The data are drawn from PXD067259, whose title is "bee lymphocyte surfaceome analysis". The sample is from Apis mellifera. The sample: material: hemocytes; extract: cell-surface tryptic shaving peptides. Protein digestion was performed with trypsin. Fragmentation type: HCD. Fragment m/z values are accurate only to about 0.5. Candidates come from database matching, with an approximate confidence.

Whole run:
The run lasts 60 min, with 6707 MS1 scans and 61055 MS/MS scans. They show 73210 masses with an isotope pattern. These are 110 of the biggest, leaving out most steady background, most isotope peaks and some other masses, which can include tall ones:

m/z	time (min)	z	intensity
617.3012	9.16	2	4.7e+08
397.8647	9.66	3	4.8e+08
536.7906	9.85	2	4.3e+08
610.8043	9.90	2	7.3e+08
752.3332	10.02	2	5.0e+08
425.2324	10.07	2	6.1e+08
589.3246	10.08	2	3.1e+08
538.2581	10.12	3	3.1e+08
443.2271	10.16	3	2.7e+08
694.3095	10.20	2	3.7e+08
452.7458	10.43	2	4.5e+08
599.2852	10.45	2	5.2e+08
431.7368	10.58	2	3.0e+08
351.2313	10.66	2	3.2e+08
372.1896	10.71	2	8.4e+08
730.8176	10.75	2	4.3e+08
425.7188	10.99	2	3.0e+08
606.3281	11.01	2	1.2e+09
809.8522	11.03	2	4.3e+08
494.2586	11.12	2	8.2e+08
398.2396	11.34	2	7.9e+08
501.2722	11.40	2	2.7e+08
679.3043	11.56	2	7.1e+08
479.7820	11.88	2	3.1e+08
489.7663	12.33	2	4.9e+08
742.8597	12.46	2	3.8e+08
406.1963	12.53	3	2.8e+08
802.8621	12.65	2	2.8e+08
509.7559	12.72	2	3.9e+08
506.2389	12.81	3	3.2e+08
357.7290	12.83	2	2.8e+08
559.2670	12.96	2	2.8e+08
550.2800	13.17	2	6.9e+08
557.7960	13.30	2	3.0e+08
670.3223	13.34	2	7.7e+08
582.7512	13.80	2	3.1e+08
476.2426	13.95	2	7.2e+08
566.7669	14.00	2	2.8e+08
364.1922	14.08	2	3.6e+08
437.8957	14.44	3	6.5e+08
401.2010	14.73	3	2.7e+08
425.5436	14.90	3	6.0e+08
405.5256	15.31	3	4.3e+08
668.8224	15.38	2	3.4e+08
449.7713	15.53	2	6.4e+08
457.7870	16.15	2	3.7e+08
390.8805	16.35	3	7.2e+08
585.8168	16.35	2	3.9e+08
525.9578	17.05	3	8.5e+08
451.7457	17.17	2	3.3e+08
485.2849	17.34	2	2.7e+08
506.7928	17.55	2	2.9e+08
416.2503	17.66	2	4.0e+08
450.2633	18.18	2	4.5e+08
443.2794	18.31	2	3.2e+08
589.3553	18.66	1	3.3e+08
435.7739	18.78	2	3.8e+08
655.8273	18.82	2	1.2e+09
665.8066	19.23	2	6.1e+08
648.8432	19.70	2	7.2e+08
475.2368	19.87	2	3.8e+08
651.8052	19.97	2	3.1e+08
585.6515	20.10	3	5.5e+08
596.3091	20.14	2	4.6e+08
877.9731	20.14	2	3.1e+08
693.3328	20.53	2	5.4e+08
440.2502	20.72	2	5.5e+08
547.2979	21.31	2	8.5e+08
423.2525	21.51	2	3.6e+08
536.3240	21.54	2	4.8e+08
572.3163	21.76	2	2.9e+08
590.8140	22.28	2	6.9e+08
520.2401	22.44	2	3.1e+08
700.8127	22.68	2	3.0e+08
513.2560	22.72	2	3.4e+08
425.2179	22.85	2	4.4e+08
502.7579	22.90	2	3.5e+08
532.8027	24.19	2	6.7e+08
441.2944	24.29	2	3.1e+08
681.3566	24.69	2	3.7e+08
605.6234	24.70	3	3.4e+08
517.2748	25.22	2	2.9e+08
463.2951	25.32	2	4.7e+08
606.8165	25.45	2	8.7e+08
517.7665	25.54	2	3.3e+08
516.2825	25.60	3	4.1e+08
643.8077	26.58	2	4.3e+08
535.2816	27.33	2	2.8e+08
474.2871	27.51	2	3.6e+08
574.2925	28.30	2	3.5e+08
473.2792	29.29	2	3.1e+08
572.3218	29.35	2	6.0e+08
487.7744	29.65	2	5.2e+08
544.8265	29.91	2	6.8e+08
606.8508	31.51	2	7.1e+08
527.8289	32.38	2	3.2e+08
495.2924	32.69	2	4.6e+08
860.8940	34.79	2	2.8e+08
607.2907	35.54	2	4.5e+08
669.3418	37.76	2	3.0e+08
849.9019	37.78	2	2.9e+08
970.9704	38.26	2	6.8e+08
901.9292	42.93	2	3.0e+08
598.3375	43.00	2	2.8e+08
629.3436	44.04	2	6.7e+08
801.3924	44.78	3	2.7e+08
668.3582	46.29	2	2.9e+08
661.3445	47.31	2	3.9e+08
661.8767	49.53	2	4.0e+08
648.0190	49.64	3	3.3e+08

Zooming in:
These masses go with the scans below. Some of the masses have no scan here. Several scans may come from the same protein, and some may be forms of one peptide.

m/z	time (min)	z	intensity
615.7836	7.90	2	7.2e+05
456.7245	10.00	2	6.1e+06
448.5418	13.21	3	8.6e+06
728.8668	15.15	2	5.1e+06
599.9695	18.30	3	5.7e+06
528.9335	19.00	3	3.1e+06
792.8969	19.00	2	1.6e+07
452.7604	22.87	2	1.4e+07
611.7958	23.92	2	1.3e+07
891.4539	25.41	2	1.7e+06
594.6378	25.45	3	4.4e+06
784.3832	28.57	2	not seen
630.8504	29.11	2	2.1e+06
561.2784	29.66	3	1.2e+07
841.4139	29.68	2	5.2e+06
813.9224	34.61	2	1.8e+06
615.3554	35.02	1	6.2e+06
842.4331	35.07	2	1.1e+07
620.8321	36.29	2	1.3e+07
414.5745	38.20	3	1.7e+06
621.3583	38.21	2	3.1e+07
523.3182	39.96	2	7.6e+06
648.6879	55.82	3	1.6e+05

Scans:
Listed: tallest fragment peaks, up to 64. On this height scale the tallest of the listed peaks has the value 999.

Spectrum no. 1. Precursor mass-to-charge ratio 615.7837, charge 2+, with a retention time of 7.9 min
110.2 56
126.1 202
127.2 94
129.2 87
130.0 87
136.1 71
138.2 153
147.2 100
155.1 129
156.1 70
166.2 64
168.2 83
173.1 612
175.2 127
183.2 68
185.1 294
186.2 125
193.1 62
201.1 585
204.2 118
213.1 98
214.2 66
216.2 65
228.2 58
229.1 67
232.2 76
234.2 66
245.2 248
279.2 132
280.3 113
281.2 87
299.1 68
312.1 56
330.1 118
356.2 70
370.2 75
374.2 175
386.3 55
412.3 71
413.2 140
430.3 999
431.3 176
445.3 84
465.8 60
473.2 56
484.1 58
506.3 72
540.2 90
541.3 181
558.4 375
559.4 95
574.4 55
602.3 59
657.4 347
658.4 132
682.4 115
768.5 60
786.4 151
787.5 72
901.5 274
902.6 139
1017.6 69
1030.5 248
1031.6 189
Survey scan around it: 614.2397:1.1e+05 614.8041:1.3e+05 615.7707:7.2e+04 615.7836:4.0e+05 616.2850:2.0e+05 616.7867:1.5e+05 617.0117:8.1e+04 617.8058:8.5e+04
Interpreted peaks:
* 175.2 = y1 +R
* 232.2 = y2 +G
* 430.3 = y4 +PT
* 558.4 = y5 +Q
* 657.4 = y6 +V
* 786.4 = y7 +E
* 901.5 = y8 +D
* 1030.5 = y9 +E
* 201.1 = b2 +AE
* 330.1 = b3 +E
* 445.3 = b4 +D
* 412.3 = y4-H2O
* 413.2 = y4-NH3
* 541.3 = y5-NH3
* 768.5 = y7-H2O
* 183.2 = b2-H2O
* 312.1 = b3-H2O
* 173.1 = a2
* 431.3 = y4 M+1
* 559.4 = y5 M+1
* 658.4 = y6 M+1
* 787.5 = y7 M+1
* 902.6 = y8 M+1
* 1031.6 = y9 M+1
Proposed peptide: AEEDEVQPTGR (confident)
Protein: long-chain-fatty-acid--CoA ligase (409515, A0A7M7GPZ1)

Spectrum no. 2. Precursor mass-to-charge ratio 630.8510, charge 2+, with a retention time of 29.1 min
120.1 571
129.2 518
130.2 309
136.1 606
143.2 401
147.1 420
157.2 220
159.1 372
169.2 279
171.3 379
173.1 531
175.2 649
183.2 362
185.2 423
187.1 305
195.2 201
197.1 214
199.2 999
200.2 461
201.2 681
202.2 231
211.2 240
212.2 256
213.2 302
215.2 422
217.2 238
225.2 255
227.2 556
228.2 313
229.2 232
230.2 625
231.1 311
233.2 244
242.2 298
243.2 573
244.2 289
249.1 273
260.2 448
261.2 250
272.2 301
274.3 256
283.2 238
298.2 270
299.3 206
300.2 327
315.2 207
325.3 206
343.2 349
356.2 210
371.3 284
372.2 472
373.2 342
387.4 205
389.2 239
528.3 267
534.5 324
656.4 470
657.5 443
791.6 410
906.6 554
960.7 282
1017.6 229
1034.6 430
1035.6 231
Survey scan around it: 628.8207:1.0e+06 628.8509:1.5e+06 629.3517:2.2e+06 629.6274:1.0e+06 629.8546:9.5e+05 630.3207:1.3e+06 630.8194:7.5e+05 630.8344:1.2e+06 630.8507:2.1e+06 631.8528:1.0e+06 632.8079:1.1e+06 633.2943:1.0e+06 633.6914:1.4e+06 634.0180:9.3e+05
Interpreted peaks:
* 175.2 = y1 +R
* 274.3 = y2 +V
* 387.4 = y3 +I
* 534.5 = y4 +F
* 791.6 = y6 +EQ
* 906.6 = y7 +D
* 1034.6 = y8 +Q
* 227.2 = b2 +IL
* 157.2 = y1-H2O
* 1017.6 = y8-NH3
* 199.2 = a2
* 120.1 = imm. F
* 1035.6 = y8 M+1
Proposed peptide: ILQDEQFIVR (confident)
Protein: Tetratricopeptide repeat protein 4 (551730, A0A7M7R859)

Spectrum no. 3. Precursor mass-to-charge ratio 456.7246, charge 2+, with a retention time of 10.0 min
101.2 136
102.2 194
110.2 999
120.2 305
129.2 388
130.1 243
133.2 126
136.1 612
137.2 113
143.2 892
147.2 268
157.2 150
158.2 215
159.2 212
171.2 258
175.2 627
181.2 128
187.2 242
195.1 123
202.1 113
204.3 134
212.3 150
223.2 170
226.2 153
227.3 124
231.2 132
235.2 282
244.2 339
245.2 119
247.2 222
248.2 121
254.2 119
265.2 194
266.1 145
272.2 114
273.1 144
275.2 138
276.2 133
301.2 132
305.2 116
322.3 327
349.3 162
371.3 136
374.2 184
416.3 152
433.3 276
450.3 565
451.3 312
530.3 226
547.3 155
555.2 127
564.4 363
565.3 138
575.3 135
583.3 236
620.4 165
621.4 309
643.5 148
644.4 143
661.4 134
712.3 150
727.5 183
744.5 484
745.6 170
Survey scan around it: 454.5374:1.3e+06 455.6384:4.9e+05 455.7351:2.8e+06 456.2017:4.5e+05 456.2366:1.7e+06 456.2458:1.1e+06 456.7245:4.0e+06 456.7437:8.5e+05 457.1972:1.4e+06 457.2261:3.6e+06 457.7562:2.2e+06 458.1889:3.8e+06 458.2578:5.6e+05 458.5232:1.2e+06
Interpreted peaks:
* 175.2 = y1 +R
* 349.3 = y3 +SS
* 450.3 = y4 +T
* 620.4 = y6 +GL
* 564.4 = b5
* 157.2 = y1-H2O
* 158.2 = y1-NH3
* 275.2 = b2-H2O
* 102.2 = a1
* 265.2 = a2
* 322.3 = a3
* 136.1 = imm. Y
* 565.3 = b5 M+1
Proposed peptide: EYGLTSSR (probable)
Protein: long-chain-fatty-acid--CoA ligase (409515, A0A7M7GPZ1)

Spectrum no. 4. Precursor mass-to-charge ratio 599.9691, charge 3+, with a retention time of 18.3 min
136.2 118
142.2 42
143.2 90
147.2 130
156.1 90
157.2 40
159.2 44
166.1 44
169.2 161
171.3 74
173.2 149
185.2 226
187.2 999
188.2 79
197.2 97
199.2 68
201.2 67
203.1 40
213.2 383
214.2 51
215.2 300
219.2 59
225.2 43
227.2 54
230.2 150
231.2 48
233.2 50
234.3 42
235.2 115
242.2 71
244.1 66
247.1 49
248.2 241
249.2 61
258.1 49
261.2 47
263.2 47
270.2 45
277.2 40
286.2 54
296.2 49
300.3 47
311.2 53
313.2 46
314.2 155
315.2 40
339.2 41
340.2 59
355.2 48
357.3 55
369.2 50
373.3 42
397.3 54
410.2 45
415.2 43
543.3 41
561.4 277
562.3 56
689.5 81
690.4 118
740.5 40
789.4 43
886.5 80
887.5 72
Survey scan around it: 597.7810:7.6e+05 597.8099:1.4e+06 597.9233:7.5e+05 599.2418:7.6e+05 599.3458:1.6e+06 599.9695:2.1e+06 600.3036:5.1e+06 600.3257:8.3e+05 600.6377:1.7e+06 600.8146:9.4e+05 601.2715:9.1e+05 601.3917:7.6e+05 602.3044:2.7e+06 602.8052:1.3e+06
Interpreted peaks:
* 147.2 = y1 +K
* 248.2 = y2 +T
* 561.4 = y5 +PTD
* 689.5 = y6 +K
* 215.2 = b2 +TI
* 314.2 = b3 +V
* 230.2 = y2-H2O
* 543.3 = y5-H2O
* 197.2 = b2-H2O
* 296.2 = b3-H2O
* 187.2 = a2
* 136.2 = imm. Y
* 562.3 = y5 M+1
Proposed peptide: TIVYM(+15.99)EDQLKPTDTK (probable)
Protein: long-chain-fatty-acid--CoA ligase (409515, A0A7M7GPZ1)

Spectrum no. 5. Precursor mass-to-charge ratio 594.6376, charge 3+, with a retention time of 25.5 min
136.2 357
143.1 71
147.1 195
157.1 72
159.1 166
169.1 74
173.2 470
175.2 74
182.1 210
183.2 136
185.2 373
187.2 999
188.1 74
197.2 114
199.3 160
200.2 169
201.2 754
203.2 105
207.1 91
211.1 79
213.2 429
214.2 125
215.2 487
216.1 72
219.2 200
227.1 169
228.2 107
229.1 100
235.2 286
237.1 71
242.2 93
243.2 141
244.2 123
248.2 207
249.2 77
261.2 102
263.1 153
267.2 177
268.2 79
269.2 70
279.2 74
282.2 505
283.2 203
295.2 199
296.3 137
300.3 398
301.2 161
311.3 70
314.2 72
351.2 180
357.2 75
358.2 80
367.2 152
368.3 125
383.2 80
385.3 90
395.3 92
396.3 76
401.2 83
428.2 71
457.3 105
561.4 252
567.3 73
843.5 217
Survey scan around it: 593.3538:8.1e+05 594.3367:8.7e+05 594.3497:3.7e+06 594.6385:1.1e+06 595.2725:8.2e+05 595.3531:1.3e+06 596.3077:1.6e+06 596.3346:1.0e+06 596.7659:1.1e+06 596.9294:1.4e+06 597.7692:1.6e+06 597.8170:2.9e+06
Against scan 4, this peptide measures about 15.99 Da lighter. Shared peaks include scan 4's b2, b3, y1, y2 and y5.
Interpreted peaks:
* 147.1 = y1 +K
* 248.2 = y2 +T
* 561.4 = y5 +PTD
* 215.2 = b2 +TI
* 314.2 = b3 +V
* 197.2 = b2-H2O
* 187.2 = a2
* 136.2 = imm. Y
Proposed peptide: TIVYMEDQLKPTDTK (probable)
Protein: long-chain-fatty-acid--CoA ligase (409515, A0A7M7GPZ1)

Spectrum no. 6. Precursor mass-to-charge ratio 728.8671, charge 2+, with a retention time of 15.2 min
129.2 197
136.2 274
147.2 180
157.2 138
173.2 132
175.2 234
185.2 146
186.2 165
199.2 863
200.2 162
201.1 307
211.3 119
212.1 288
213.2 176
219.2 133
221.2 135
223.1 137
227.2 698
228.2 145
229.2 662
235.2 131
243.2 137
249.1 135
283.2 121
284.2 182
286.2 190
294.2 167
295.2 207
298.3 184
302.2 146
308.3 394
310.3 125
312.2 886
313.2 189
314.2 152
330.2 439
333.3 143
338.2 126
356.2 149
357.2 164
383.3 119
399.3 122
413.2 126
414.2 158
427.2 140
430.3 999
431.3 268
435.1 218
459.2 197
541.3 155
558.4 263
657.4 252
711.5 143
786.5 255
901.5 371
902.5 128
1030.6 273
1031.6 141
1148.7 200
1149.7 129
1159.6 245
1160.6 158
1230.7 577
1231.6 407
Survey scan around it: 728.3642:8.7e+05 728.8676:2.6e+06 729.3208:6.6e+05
Against scan 1, this peptide measures about 226.17 Da heavier. Recurring here: that scan's y1, y4, y5, y6, y7, y8 and y9. Shifted by that mass: that scan's b2 to 427.2 (b4 here).
Interpreted peaks:
* 175.2 = y1 +R
* 333.3 = y3 +TG
* 430.3 = y4 +P
* 558.4 = y5 +Q
* 657.4 = y6 +V
* 786.5 = y7 +E
* 901.5 = y8 +D
* 1030.6 = y9 +E
* 1159.6 = y10 +E
* 1230.7 = y11 +A
* 227.2 = b2 +IL
* 298.3 = b3 +A
* 427.2 = b4 +E
* 157.2 = y1-H2O
* 413.2 = y4-NH3
* 541.3 = y5-NH3
* 199.2 = a2
* 399.3 = a4
* 431.3 = y4 M+1
* 902.5 = y8 M+1
* 1031.6 = y9 M+1
* 1160.6 = y10 M+1
* 1231.6 = y11 M+1
Proposed peptide: ILAEEDEVQPTGR (confident)
Protein: long-chain-fatty-acid--CoA ligase (409515, A0A7M7GPZ1)

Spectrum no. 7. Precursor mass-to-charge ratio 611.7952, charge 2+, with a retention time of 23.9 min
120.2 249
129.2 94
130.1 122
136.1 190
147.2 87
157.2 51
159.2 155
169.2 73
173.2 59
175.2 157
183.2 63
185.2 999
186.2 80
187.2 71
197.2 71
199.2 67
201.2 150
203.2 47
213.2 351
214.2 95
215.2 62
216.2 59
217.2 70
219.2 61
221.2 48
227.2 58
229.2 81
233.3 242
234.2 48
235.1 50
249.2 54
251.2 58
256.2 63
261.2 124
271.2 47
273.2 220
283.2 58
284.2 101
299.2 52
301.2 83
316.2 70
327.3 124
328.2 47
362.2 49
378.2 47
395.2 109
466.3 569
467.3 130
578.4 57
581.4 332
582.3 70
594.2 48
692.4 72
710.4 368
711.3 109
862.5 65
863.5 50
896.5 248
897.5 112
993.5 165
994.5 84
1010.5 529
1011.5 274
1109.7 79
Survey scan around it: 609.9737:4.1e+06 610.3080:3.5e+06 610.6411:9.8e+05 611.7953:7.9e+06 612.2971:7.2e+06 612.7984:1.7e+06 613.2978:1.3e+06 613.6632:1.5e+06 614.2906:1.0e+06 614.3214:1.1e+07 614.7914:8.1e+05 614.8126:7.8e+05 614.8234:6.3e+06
Interpreted peaks:
* 175.2 = y1 +R
* 395.2 = y3 +GY
* 466.3 = y4 +A
* 581.4 = y5 +D
* 710.4 = y6 +E
* 896.5 = y7 +W
* 1010.5 = y8 +N
* 1109.7 = y9 +V
* 213.2 = b2 +LV
* 327.3 = b3 +N
* 157.2 = y1-H2O
* 378.2 = y3-NH3
* 692.4 = y6-H2O
* 993.5 = y8-NH3
* 185.2 = a2
* 136.1 = imm. Y
* 159.2 = imm. W
* 467.3 = y4 M+1
* 582.3 = y5 M+1
* 711.3 = y6 M+1
* 897.5 = y7 M+1
* 994.5 = y8-NH3 M+1
* 1011.5 = y8 M+1
Proposed peptide: LVNWEDAGYR (confident)
Protein: long-chain-fatty-acid--CoA ligase (409515, A0A7M7GPZ1)

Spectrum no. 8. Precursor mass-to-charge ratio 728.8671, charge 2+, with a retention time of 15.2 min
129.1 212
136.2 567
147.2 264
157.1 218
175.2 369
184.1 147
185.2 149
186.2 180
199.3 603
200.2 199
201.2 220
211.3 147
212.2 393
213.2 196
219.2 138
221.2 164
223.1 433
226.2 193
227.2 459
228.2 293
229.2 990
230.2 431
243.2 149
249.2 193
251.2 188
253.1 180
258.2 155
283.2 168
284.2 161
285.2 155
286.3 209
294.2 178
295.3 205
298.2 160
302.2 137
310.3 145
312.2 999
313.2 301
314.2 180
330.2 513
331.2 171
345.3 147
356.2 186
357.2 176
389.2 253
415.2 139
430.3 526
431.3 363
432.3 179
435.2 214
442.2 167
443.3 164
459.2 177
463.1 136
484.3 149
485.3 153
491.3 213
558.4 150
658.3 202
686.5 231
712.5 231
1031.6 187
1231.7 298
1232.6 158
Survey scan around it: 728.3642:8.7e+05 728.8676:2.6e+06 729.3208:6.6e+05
Same precursor as scan 6 and at about the same time. Shared peaks include scan 6's b2, b3, y1, y4 and y5.
Interpreted peaks:
* 175.2 = y1 +R
* 430.3 = y4 +PTG
* 558.4 = y5 +Q
* 227.2 = b2 +IL
* 298.2 = b3 +A
* 157.1 = y1-H2O
* 199.3 = a2
Proposed peptide: ILAEEDEVQPTGR (possible)
Protein: long-chain-fatty-acid--CoA ligase (409515, A0A7M7GPZ1), if the peptide is right

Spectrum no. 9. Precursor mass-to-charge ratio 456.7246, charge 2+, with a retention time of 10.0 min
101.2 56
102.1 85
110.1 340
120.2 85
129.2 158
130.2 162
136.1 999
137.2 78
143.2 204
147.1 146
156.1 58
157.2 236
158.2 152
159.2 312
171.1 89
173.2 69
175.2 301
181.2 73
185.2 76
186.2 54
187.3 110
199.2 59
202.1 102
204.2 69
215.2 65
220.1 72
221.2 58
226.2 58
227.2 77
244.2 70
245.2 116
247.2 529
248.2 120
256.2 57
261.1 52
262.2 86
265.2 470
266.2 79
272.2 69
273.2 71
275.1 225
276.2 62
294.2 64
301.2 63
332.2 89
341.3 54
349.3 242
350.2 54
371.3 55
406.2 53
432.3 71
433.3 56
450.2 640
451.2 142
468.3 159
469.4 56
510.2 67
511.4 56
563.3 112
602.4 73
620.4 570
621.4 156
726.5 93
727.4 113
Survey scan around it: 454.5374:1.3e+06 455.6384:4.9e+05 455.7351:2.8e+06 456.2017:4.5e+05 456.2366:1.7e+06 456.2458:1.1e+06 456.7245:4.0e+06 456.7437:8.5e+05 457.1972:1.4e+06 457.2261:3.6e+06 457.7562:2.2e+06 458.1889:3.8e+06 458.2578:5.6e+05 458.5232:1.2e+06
Same precursor as scan 3 and at about the same time. Shared peaks include scan 3's y1, y3, y4 and y6.
Interpreted peaks:
* 175.2 = y1 +R
* 262.2 = y2 +S
* 349.3 = y3 +S
* 450.2 = y4 +T
* 563.3 = y5 +L
* 620.4 = y6 +G
* 350.2 = b3 +EYG
* 157.2 = y1-H2O
* 244.2 = y2-H2O
* 245.2 = y2-NH3
* 432.3 = y4-H2O
* 602.4 = y6-H2O
* 275.1 = b2-H2O
* 102.1 = a1
* 265.2 = a2
* 332.2 = b3-H2O or y3-NH3
* 136.1 = imm. Y
* 451.2 = y4 M+1
* 621.4 = y6 M+1
Proposed peptide: EYGLTSSR (confident)
Protein: long-chain-fatty-acid--CoA ligase (409515, A0A7M7GPZ1)

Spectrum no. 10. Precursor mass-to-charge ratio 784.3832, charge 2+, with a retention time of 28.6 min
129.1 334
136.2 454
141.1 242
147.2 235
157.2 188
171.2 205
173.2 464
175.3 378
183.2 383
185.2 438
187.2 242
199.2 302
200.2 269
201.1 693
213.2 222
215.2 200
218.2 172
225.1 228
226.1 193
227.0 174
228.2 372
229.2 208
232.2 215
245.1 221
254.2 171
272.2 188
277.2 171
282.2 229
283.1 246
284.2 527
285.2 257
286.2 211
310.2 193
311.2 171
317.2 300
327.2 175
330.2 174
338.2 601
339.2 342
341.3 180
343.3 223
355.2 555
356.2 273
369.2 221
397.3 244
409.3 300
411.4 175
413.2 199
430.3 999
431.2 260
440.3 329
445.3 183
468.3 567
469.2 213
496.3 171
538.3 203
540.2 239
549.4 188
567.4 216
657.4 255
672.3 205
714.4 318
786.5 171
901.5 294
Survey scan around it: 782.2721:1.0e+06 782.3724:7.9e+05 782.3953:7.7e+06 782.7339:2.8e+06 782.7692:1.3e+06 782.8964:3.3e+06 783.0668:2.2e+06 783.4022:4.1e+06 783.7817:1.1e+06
Compared with scan 6, this peptide measures about 111.03 Da heavier. The peaks in common include scan 6's y1, y4, y6, y7 and y8. Shifted by that mass: that scan's b2 to 338.2 (b3 here), b3 to 409.3 (b4 here), b4 to 538.3 (b5 here).
Interpreted peaks:
* 175.3 = y1 +R
* 232.2 = y2 +G
* 430.3 = y4 +PT
* 657.4 = y6 +VQ
* 786.5 = y7 +E
* 901.5 = y8 +D
* 225.1 = b2 +(-17.03)-QI
* 338.2 = b3 +L
* 409.3 = b4 +A
* 538.3 = b5 +E
* 157.2 = y1-H2O
* 413.2 = y4-NH3
* 310.2 = a3
* 431.2 = y4 M+1
Proposed peptide: (-17.03)-QILAEEDEVQPTGR (confident)
Protein: long-chain-fatty-acid--CoA ligase (409515, A0A7M7GPZ1)

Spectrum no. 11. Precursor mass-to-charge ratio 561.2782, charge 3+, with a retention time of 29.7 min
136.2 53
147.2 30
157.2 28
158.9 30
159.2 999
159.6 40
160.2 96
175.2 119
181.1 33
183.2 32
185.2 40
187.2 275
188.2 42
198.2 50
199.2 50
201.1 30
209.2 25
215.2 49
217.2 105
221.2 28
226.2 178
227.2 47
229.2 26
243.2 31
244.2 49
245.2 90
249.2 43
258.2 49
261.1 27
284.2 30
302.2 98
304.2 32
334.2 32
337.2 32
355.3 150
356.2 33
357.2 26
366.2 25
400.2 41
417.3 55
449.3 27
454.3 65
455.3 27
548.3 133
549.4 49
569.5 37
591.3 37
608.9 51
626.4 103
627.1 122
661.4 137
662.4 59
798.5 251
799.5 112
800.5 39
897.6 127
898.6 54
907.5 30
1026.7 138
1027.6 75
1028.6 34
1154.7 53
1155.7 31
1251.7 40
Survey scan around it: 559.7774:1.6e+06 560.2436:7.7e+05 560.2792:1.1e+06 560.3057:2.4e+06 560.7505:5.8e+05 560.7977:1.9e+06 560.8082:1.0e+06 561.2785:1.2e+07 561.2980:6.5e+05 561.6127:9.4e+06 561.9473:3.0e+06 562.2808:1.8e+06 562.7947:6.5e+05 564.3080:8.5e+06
Interpreted peaks:
* 175.2 = y1 +R
* 304.2 = y2 +E
* 417.3 = y3 +L
* 209.2 = y3^2
* 548.3 = y4 +M
* 661.4 = y5 +I
* 798.5 = y6 +H
* 897.6 = y7 +V
* 449.3 = y7^2
* 1026.7 = y8 +E
* 1154.7 = y9 +Q
* 1251.7 = y10 +P
* 626.4 = y10^2
* 187.2 = b2 +SV
* 302.2 = b3 +D
* 157.2 = y1-H2O
* 284.2 = b3-H2O
* 159.2 = a2
* 549.4 = y4 M+1
* 662.4 = y5 M+1
* 799.5 = y6 M+1
* 898.6 = y7 M+1
* 1027.6 = y8 M+1
* 1155.7 = y9 M+1
Proposed peptide: SVDEPQEVHIMLER (confident)
Protein: long-chain-fatty-acid--CoA ligase (409515, A0A7M7GPZ1)

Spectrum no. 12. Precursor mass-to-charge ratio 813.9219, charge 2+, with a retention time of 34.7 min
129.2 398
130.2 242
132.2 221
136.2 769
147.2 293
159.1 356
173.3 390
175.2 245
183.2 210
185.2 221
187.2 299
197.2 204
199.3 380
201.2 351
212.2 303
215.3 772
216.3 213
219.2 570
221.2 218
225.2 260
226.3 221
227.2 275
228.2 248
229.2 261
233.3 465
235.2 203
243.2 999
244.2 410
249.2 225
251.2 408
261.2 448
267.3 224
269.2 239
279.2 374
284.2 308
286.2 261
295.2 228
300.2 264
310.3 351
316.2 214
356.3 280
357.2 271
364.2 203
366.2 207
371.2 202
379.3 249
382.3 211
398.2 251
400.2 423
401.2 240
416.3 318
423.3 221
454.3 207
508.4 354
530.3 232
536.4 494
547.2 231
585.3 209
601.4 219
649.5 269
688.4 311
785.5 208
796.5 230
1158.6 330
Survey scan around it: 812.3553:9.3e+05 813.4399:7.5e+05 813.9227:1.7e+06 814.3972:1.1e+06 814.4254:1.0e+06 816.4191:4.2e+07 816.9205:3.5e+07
Interpreted peaks:
* 147.2 = y1 +K
* 310.3 = y2 +Y
* 530.3 = y4 +GY
* 601.4 = y5 +A
* 688.4 = y6 +S
* 1158.6 = y11
* 243.2 = b2 +EI
* 356.3 = b3 +I
* 129.2 = y1-H2O
* 225.2 = b2-H2O
* 508.4 = b5-H2O
* 215.3 = a2
* 136.2 = imm. Y
Proposed peptide: EIIIGGENISAGYYK (confident)
Protein: long-chain-fatty-acid--CoA ligase (409515, A0A7M7GPZ1)

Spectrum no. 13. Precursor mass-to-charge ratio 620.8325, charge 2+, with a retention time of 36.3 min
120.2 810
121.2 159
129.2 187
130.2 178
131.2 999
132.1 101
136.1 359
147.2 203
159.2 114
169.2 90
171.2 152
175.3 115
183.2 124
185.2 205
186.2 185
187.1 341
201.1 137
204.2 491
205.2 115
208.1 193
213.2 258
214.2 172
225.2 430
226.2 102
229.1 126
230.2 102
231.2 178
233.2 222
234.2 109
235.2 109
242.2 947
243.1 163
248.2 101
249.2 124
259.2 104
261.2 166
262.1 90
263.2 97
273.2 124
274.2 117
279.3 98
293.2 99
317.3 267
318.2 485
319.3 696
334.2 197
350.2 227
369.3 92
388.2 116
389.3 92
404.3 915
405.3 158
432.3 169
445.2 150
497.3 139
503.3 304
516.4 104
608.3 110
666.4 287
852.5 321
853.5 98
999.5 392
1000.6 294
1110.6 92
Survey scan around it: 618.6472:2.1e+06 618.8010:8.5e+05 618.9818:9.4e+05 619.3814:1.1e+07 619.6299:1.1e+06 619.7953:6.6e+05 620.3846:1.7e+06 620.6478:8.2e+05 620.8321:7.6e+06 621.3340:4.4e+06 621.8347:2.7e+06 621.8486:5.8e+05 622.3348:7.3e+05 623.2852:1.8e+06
Interpreted peaks:
* 147.2 = y1 +K
* 204.2 = y2 +G
* 317.3 = y3 +L
* 404.3 = y4 +S
* 503.3 = y5 +V
* 666.4 = y6 +Y
* 852.5 = y8 +GE
* 999.5 = y9 +F
* 242.2 = b2 +LQ
* 389.3 = b3 +F
* 129.2 = y1-H2O
* 187.1 = y2-NH3
* 1110.6 = y10-NH3
* 225.2 = b2-NH3
* 120.2 = imm. F
* 136.1 = imm. Y
* 405.3 = y4 M+1
* 853.5 = y8 M+1
* 1000.6 = y9 M+1
Proposed peptide: LQFGEYVSLGK (confident)
Protein: long-chain-fatty-acid--CoA ligase (409515, A0A7M7GPZ1)

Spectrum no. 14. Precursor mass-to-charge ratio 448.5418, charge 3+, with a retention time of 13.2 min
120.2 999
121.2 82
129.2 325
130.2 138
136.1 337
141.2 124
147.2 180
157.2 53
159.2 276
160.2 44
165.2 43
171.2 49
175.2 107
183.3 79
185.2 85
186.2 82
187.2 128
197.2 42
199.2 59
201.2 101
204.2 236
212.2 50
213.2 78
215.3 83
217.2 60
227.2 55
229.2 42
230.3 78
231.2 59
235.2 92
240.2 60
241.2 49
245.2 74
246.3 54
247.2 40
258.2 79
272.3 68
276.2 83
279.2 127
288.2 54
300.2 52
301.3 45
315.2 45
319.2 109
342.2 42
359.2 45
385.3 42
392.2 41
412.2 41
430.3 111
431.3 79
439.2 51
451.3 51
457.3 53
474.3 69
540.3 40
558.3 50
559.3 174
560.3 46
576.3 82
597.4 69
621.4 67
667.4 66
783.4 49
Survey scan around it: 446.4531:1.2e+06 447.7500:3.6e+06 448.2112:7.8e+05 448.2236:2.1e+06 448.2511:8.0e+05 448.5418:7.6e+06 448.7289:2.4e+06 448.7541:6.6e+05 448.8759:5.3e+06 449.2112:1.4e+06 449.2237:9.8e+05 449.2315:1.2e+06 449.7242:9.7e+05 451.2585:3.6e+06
Interpreted peaks:
* 147.2 = y1 +K
* 204.2 = y2 +G
* 319.2 = y3 +D
* 576.3 = y5 +QE
* 230.3 = b2 +TK
* 359.2 = b3 +E
* 474.3 = b4 +D
* 621.4 = b5 +F
* 129.2 = y1-H2O
* 187.2 = y2-NH3
* 430.3 = y4-H2O
* 559.3 = y5-NH3
* 212.2 = b2-H2O
* 457.3 = b4-NH3
* 120.2 = imm. F
* 560.3 = y5-NH3 M+1
Proposed peptide: TKEDFFQEDGK (confident)
Protein: long-chain-fatty-acid--CoA ligase (409515, A0A7M7GPZ1)

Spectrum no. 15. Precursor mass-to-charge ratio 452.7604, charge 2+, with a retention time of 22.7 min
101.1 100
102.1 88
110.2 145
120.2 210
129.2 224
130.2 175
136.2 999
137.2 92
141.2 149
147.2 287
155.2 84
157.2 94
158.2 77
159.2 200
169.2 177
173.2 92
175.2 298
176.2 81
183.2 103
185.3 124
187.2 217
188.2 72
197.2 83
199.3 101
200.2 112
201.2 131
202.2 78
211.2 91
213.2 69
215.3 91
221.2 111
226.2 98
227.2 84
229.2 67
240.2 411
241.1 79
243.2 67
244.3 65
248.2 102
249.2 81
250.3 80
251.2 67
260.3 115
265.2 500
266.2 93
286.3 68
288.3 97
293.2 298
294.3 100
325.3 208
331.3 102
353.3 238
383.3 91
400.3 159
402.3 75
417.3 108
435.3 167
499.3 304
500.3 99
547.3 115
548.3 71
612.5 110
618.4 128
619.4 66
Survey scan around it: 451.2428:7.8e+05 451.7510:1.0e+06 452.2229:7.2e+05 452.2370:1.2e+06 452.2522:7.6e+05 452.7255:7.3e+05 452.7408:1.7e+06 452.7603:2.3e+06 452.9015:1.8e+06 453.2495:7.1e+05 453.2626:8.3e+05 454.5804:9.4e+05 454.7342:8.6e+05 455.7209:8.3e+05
Interpreted peaks:
* 147.2 = y1 +K
* 260.3 = y2 +I
* 331.3 = y3 +A
* 402.3 = y4 +A
* 499.3 = y5 +P
* 612.5 = y6 +I
* 293.2 = b2 +YE
* 243.2 = y2-NH3
* 265.2 = a2
* 500.3 = y5 M+1
Proposed peptide: YEIPAAIK (confident)
Protein: long-chain-fatty-acid--CoA ligase (409515, A0A7M7GPZ1)

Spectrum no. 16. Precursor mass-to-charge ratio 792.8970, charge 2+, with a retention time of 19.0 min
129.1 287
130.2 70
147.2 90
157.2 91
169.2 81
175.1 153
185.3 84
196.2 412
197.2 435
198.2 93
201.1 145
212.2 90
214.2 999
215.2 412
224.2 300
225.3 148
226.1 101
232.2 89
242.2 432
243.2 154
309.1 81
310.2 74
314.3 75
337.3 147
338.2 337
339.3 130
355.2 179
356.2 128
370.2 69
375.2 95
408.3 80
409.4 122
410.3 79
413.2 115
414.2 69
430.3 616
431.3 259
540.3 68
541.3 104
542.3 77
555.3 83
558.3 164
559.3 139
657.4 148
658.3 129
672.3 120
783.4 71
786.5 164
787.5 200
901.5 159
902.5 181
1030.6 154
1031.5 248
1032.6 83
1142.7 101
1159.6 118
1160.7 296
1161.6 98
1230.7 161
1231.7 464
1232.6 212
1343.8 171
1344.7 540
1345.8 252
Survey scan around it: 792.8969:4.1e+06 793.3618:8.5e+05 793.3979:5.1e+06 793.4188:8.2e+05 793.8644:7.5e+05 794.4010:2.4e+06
Compared with scan 10, this peptide measures about 17.03 Da heavier. Recurring here: scan 10's y1, y2, y4, y6, y7 and y8. Shifted by that mass: that scan's b2 to 242.2, b3 to 355.2, b5 to 555.3.
Interpreted peaks:
* 175.1 = y1 +R
* 232.2 = y2 +G
* 430.3 = y4 +PT
* 558.3 = y5 +Q
* 657.4 = y6 +V
* 786.5 = y7 +E
* 901.5 = y8 +D
* 1030.6 = y9 +E
* 1159.6 = y10 +E
* 1230.7 = y11 +A
* 1343.8 = y12 +L
* 672.3 = y12^2
* 242.2 = b2 +QI
* 355.2 = b3 +L
* 555.3 = b5 +AE
* 157.2 = y1-H2O
* 413.2 = y4-NH3
* 540.3 = y5-H2O
* 541.3 = y5-NH3
* 224.2 = b2-H2O
* 337.3 = b3-H2O
* 338.2 = b3-NH3
* 408.3 = b4-H2O
* 409.4 = b4-NH3
* 214.2 = a2
Proposed peptide: QILAEEDEVQPTGR (confident)
Protein: long-chain-fatty-acid--CoA ligase (409515, A0A7M7GPZ1)

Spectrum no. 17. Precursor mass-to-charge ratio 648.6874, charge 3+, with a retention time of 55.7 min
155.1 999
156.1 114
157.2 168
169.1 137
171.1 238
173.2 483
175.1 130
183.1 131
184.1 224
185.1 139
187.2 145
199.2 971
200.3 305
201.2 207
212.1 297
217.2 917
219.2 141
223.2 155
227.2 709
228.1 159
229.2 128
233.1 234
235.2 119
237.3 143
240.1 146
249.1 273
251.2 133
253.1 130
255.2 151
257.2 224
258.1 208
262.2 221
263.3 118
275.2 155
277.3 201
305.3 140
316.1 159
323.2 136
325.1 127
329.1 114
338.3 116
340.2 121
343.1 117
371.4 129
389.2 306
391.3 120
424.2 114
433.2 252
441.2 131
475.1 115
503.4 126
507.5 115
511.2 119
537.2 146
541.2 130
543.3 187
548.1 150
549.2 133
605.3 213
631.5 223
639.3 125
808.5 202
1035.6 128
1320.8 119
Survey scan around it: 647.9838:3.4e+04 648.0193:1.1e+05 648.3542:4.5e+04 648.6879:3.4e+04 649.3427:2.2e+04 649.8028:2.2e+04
Interpreted peaks: none
Proposed peptide: none found

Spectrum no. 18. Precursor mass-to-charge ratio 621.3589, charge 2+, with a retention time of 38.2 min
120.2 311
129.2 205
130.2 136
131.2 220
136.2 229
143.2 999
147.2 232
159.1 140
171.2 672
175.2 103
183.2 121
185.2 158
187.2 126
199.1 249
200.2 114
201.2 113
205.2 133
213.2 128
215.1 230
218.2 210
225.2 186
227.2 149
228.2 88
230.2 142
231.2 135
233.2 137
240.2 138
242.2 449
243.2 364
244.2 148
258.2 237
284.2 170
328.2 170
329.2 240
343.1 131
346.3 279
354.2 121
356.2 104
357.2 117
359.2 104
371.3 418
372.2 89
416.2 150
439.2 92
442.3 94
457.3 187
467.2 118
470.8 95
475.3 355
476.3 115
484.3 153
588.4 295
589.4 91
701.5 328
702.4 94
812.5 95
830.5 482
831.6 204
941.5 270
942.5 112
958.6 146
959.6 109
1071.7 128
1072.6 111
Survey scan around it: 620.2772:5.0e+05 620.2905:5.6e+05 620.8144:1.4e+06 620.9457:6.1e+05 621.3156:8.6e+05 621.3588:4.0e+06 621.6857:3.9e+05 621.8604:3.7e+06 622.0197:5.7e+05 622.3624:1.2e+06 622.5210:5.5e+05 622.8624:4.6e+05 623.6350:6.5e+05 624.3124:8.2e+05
Interpreted peaks:
* 147.2 = y1 +K
* 218.2 = y2 +A
* 346.3 = y3 +Q
* 475.3 = y4 +E
* 588.4 = y5 +I
* 701.5 = y6 +L
* 830.5 = y7 +E
* 958.6 = y8 +Q
* 1071.7 = y9 +L
* 171.2 = b2 +AV
* 284.2 = b3 +L
* 129.2 = y1-H2O
* 328.2 = y3-H2O
* 329.2 = y3-NH3
* 457.3 = y4-H2O
* 812.5 = y7-H2O
* 941.5 = y8-NH3
* 143.2 = a2
* 476.3 = y4 M+1
* 589.4 = y5 M+1
* 702.4 = y6 M+1
* 831.6 = y7 M+1
* 942.5 = y8-NH3 M+1
* 959.6 = y8 M+1
Proposed peptide: AVLQELIEQAK (confident)
Protein: long-chain-fatty-acid--CoA ligase (409515, A0A7M7GPZ1)

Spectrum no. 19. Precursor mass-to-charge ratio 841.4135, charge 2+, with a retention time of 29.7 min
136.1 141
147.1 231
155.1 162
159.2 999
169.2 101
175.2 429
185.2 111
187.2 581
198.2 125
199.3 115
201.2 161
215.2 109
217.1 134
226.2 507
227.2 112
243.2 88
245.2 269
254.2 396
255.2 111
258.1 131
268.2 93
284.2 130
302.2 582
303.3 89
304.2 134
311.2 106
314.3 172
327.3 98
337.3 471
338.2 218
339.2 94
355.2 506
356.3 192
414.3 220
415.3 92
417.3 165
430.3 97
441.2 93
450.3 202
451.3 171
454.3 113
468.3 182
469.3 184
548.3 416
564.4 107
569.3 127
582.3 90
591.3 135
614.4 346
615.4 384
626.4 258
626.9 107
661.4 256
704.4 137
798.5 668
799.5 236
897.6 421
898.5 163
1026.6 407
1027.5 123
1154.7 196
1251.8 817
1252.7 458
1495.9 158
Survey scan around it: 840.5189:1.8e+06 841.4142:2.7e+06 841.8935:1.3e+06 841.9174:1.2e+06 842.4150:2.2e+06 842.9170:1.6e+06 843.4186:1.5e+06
The same neutral mass as scan 11, in a different charge state and at about the same time. The peaks in common include that scan's y4, y5, y6, y7, y8, y9, y10 and y10^2.
Interpreted peaks:
* 175.2 = y1 +R
* 304.2 = y2 +E
* 417.3 = y3 +L
* 548.3 = y4 +M
* 661.4 = y5 +I
* 798.5 = y6 +H
* 897.6 = y7 +V
* 1026.6 = y8 +E
* 1154.7 = y9 +Q
* 1251.8 = y10 +P
* 626.4 = y10^2
* 1495.9 = y12 +DE
* 187.2 = b2 +SV
* 302.2 = b3 +D
* 169.2 = b2-H2O
* 284.2 = b3-H2O
* 159.2 = a2
* 799.5 = y6 M+1
* 898.5 = y7 M+1
* 1027.5 = y8 M+1
* 1252.7 = y10 M+1
Proposed peptide: SVDEPQEVHIMLER (confident)
Protein: long-chain-fatty-acid--CoA ligase (409515, A0A7M7GPZ1)

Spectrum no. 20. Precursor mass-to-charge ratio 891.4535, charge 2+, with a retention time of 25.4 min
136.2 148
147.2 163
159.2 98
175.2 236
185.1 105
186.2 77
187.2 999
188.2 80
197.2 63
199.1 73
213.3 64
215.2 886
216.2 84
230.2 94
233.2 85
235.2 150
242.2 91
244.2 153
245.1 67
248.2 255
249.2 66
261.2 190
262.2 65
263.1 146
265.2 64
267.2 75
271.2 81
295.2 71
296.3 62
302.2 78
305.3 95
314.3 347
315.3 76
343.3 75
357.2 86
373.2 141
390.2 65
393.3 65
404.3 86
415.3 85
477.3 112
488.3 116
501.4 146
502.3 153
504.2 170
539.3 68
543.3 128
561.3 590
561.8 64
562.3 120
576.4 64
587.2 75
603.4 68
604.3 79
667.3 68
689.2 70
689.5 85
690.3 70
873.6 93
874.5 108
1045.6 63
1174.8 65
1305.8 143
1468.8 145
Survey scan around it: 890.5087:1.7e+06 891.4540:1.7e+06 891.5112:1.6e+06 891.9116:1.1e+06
The same neutral mass as scan 5, in a different charge state and at about the same time. The peaks in common include scan 5's b2, b3, y1, y2 and y5.
Interpreted peaks:
* 147.2 = y1 +K
* 248.2 = y2 +T
* 561.3 = y5 +PTD
* 689.5 = y6 +K
* 1045.6 = y9 +DQL
* 1305.8 = y11 +ME
* 1468.8 = y12 +Y
* 215.2 = b2 +TI
* 314.3 = b3 +V
* 477.3 = b4 +Y
* 230.2 = y2-H2O
* 543.3 = y5-H2O
* 197.2 = b2-H2O
* 187.2 = a2
* 136.2 = imm. Y
Proposed peptide: TIVYMEDQLKPTDTK (confident)
Protein: long-chain-fatty-acid--CoA ligase (409515, A0A7M7GPZ1)

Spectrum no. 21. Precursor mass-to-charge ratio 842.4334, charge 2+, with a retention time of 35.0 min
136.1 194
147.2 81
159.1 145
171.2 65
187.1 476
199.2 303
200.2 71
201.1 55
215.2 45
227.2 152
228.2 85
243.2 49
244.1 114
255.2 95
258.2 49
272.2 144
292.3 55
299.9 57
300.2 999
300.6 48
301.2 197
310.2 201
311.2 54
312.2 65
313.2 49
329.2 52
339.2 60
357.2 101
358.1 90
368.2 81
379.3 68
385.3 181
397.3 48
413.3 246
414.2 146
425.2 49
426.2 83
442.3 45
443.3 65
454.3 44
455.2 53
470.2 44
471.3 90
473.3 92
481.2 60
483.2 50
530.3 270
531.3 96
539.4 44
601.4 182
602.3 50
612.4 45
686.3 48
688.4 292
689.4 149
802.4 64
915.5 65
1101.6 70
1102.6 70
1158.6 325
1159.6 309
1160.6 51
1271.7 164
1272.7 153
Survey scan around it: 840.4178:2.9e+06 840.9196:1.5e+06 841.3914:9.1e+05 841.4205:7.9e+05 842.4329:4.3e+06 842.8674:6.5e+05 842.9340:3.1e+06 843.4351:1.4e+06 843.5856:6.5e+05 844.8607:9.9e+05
Relative to scan 12, the neutral mass is about 57.02 Da heavier. Shared peaks include scan 12's y1, y2, y4, y5, y6 and y11. Shifted by that mass: that scan's b2 to 300.2 (b3 here), b3 to 413.3 (b4 here).
Interpreted peaks:
* 147.2 = y1 +K
* 310.2 = y2 +Y
* 473.3 = y3 +Y
* 530.3 = y4 +G
* 601.4 = y5 +A
* 688.4 = y6 +S
* 915.5 = y8 +NI
* 1101.6 = y10 +GE
* 1158.6 = y11 +G
* 1271.7 = y12 +I
* 187.1 = b2 +GE
* 300.2 = b3 +I
* 413.3 = b4 +I
* 292.3 = y2-H2O
* 455.2 = y3-H2O
* 159.1 = a2
* 272.2 = a3
* 385.3 = a4
* 612.4 = a7
* 136.1 = imm. Y
* 531.3 = y4 M+1
* 602.3 = y5 M+1
* 689.4 = y6 M+1
* 1272.7 = y12 M+1
Proposed peptide: GEIIIGGENISAGYYK (confident)
Protein: long-chain-fatty-acid--CoA ligase (409515, A0A7M7GPZ1)

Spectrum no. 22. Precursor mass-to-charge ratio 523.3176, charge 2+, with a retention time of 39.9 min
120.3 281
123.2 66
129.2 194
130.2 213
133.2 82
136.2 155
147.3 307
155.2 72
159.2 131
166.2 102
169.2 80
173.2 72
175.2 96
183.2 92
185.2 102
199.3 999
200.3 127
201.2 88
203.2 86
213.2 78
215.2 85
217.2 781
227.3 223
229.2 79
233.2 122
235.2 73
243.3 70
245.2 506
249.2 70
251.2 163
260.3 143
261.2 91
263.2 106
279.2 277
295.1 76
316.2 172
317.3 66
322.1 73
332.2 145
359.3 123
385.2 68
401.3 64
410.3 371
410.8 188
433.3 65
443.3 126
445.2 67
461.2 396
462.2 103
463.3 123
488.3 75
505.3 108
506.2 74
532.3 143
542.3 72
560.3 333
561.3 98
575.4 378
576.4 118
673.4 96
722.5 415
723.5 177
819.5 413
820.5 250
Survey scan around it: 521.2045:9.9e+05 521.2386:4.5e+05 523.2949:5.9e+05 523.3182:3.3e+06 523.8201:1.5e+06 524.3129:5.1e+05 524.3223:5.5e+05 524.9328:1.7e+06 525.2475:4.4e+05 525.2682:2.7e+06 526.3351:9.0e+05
Interpreted peaks:
* 147.3 = y1 +K
* 260.3 = y2 +I
* 359.3 = y3 +V
* 488.3 = y4 +E
* 575.4 = y5 +S
* 722.5 = y6 +F
* 819.5 = y7 +P
* 410.3 = y7^2
* 227.3 = b2 +LI
* 129.2 = y1-H2O
* 130.2 = y1-NH3
* 243.3 = y2-NH3
* 401.3 = y7-H2O^2
* 199.3 = a2
* 120.3 = imm. F
* 576.4 = y5 M+1
* 723.5 = y6 M+1
* 820.5 = y7 M+1
Proposed peptide: LIPFSEVIK (confident)
Protein: long-chain-fatty-acid--CoA ligase (409515, A0A7M7GPZ1)

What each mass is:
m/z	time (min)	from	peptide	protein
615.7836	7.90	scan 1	AEEDEVQPTGR	long-chain-fatty-acid--CoA ligase (A0A7M7GPZ1)
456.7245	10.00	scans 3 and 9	EYGLTSSR	long-chain-fatty-acid--CoA ligase (A0A7M7GPZ1)
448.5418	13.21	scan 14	TKEDFFQEDGK	long-chain-fatty-acid--CoA ligase (A0A7M7GPZ1)
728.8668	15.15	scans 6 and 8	ILAEEDEVQPTGR	long-chain-fatty-acid--CoA ligase (A0A7M7GPZ1)
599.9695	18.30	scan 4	TIVYM(+15.99)EDQLKPTDTK	long-chain-fatty-acid--CoA ligase (A0A7M7GPZ1)
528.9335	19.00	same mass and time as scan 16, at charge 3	QILAEEDEVQPTGR	long-chain-fatty-acid--CoA ligase (A0A7M7GPZ1)
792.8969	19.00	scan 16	QILAEEDEVQPTGR	long-chain-fatty-acid--CoA ligase (A0A7M7GPZ1)
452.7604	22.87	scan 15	YEIPAAIK	long-chain-fatty-acid--CoA ligase (A0A7M7GPZ1)
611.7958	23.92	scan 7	LVNWEDAGYR	long-chain-fatty-acid--CoA ligase (A0A7M7GPZ1)
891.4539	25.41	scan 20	TIVYMEDQLKPTDTK	long-chain-fatty-acid--CoA ligase (A0A7M7GPZ1)
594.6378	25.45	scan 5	TIVYMEDQLKPTDTK	long-chain-fatty-acid--CoA ligase (A0A7M7GPZ1)
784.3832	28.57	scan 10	(-17.03)-QILAEEDEVQPTGR	long-chain-fatty-acid--CoA ligase (A0A7M7GPZ1)
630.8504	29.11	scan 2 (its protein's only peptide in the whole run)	ILQDEQFIVR	Tetratricopeptide repeat protein 4 (A0A7M7R859) (rests on one peptide)
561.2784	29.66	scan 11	SVDEPQEVHIMLER	long-chain-fatty-acid--CoA ligase (A0A7M7GPZ1)
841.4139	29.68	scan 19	SVDEPQEVHIMLER	long-chain-fatty-acid--CoA ligase (A0A7M7GPZ1)
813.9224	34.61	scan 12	EIIIGGENISAGYYK	long-chain-fatty-acid--CoA ligase (A0A7M7GPZ1)
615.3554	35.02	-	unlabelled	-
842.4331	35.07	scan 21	GEIIIGGENISAGYYK	long-chain-fatty-acid--CoA ligase (A0A7M7GPZ1)
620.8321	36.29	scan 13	LQFGEYVSLGK	long-chain-fatty-acid--CoA ligase (A0A7M7GPZ1)
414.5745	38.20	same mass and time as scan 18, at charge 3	AVLQELIEQAK	long-chain-fatty-acid--CoA ligase (A0A7M7GPZ1)
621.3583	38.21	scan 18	AVLQELIEQAK	long-chain-fatty-acid--CoA ligase (A0A7M7GPZ1)
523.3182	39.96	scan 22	LIPFSEVIK	long-chain-fatty-acid--CoA ligase (A0A7M7GPZ1)
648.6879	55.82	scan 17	unlabelled	-

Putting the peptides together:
- Scans 1, 3, 4, 5, 6, 7, 9, 10, 11, 12, 13, 14, 15, 16, 18, 19, 20, 21 and 22: 14 peptides of long-chain-fatty-acid--CoA ligase (409515, A0A7M7GPZ1). These scans cover residues 68-81, 108-121, 152-159, 231-245, 253-261, 504-513, 522-537, 542-552, 581-591, 653-663 and 670-677 of its 715 residues. Scan 8 may belong here too.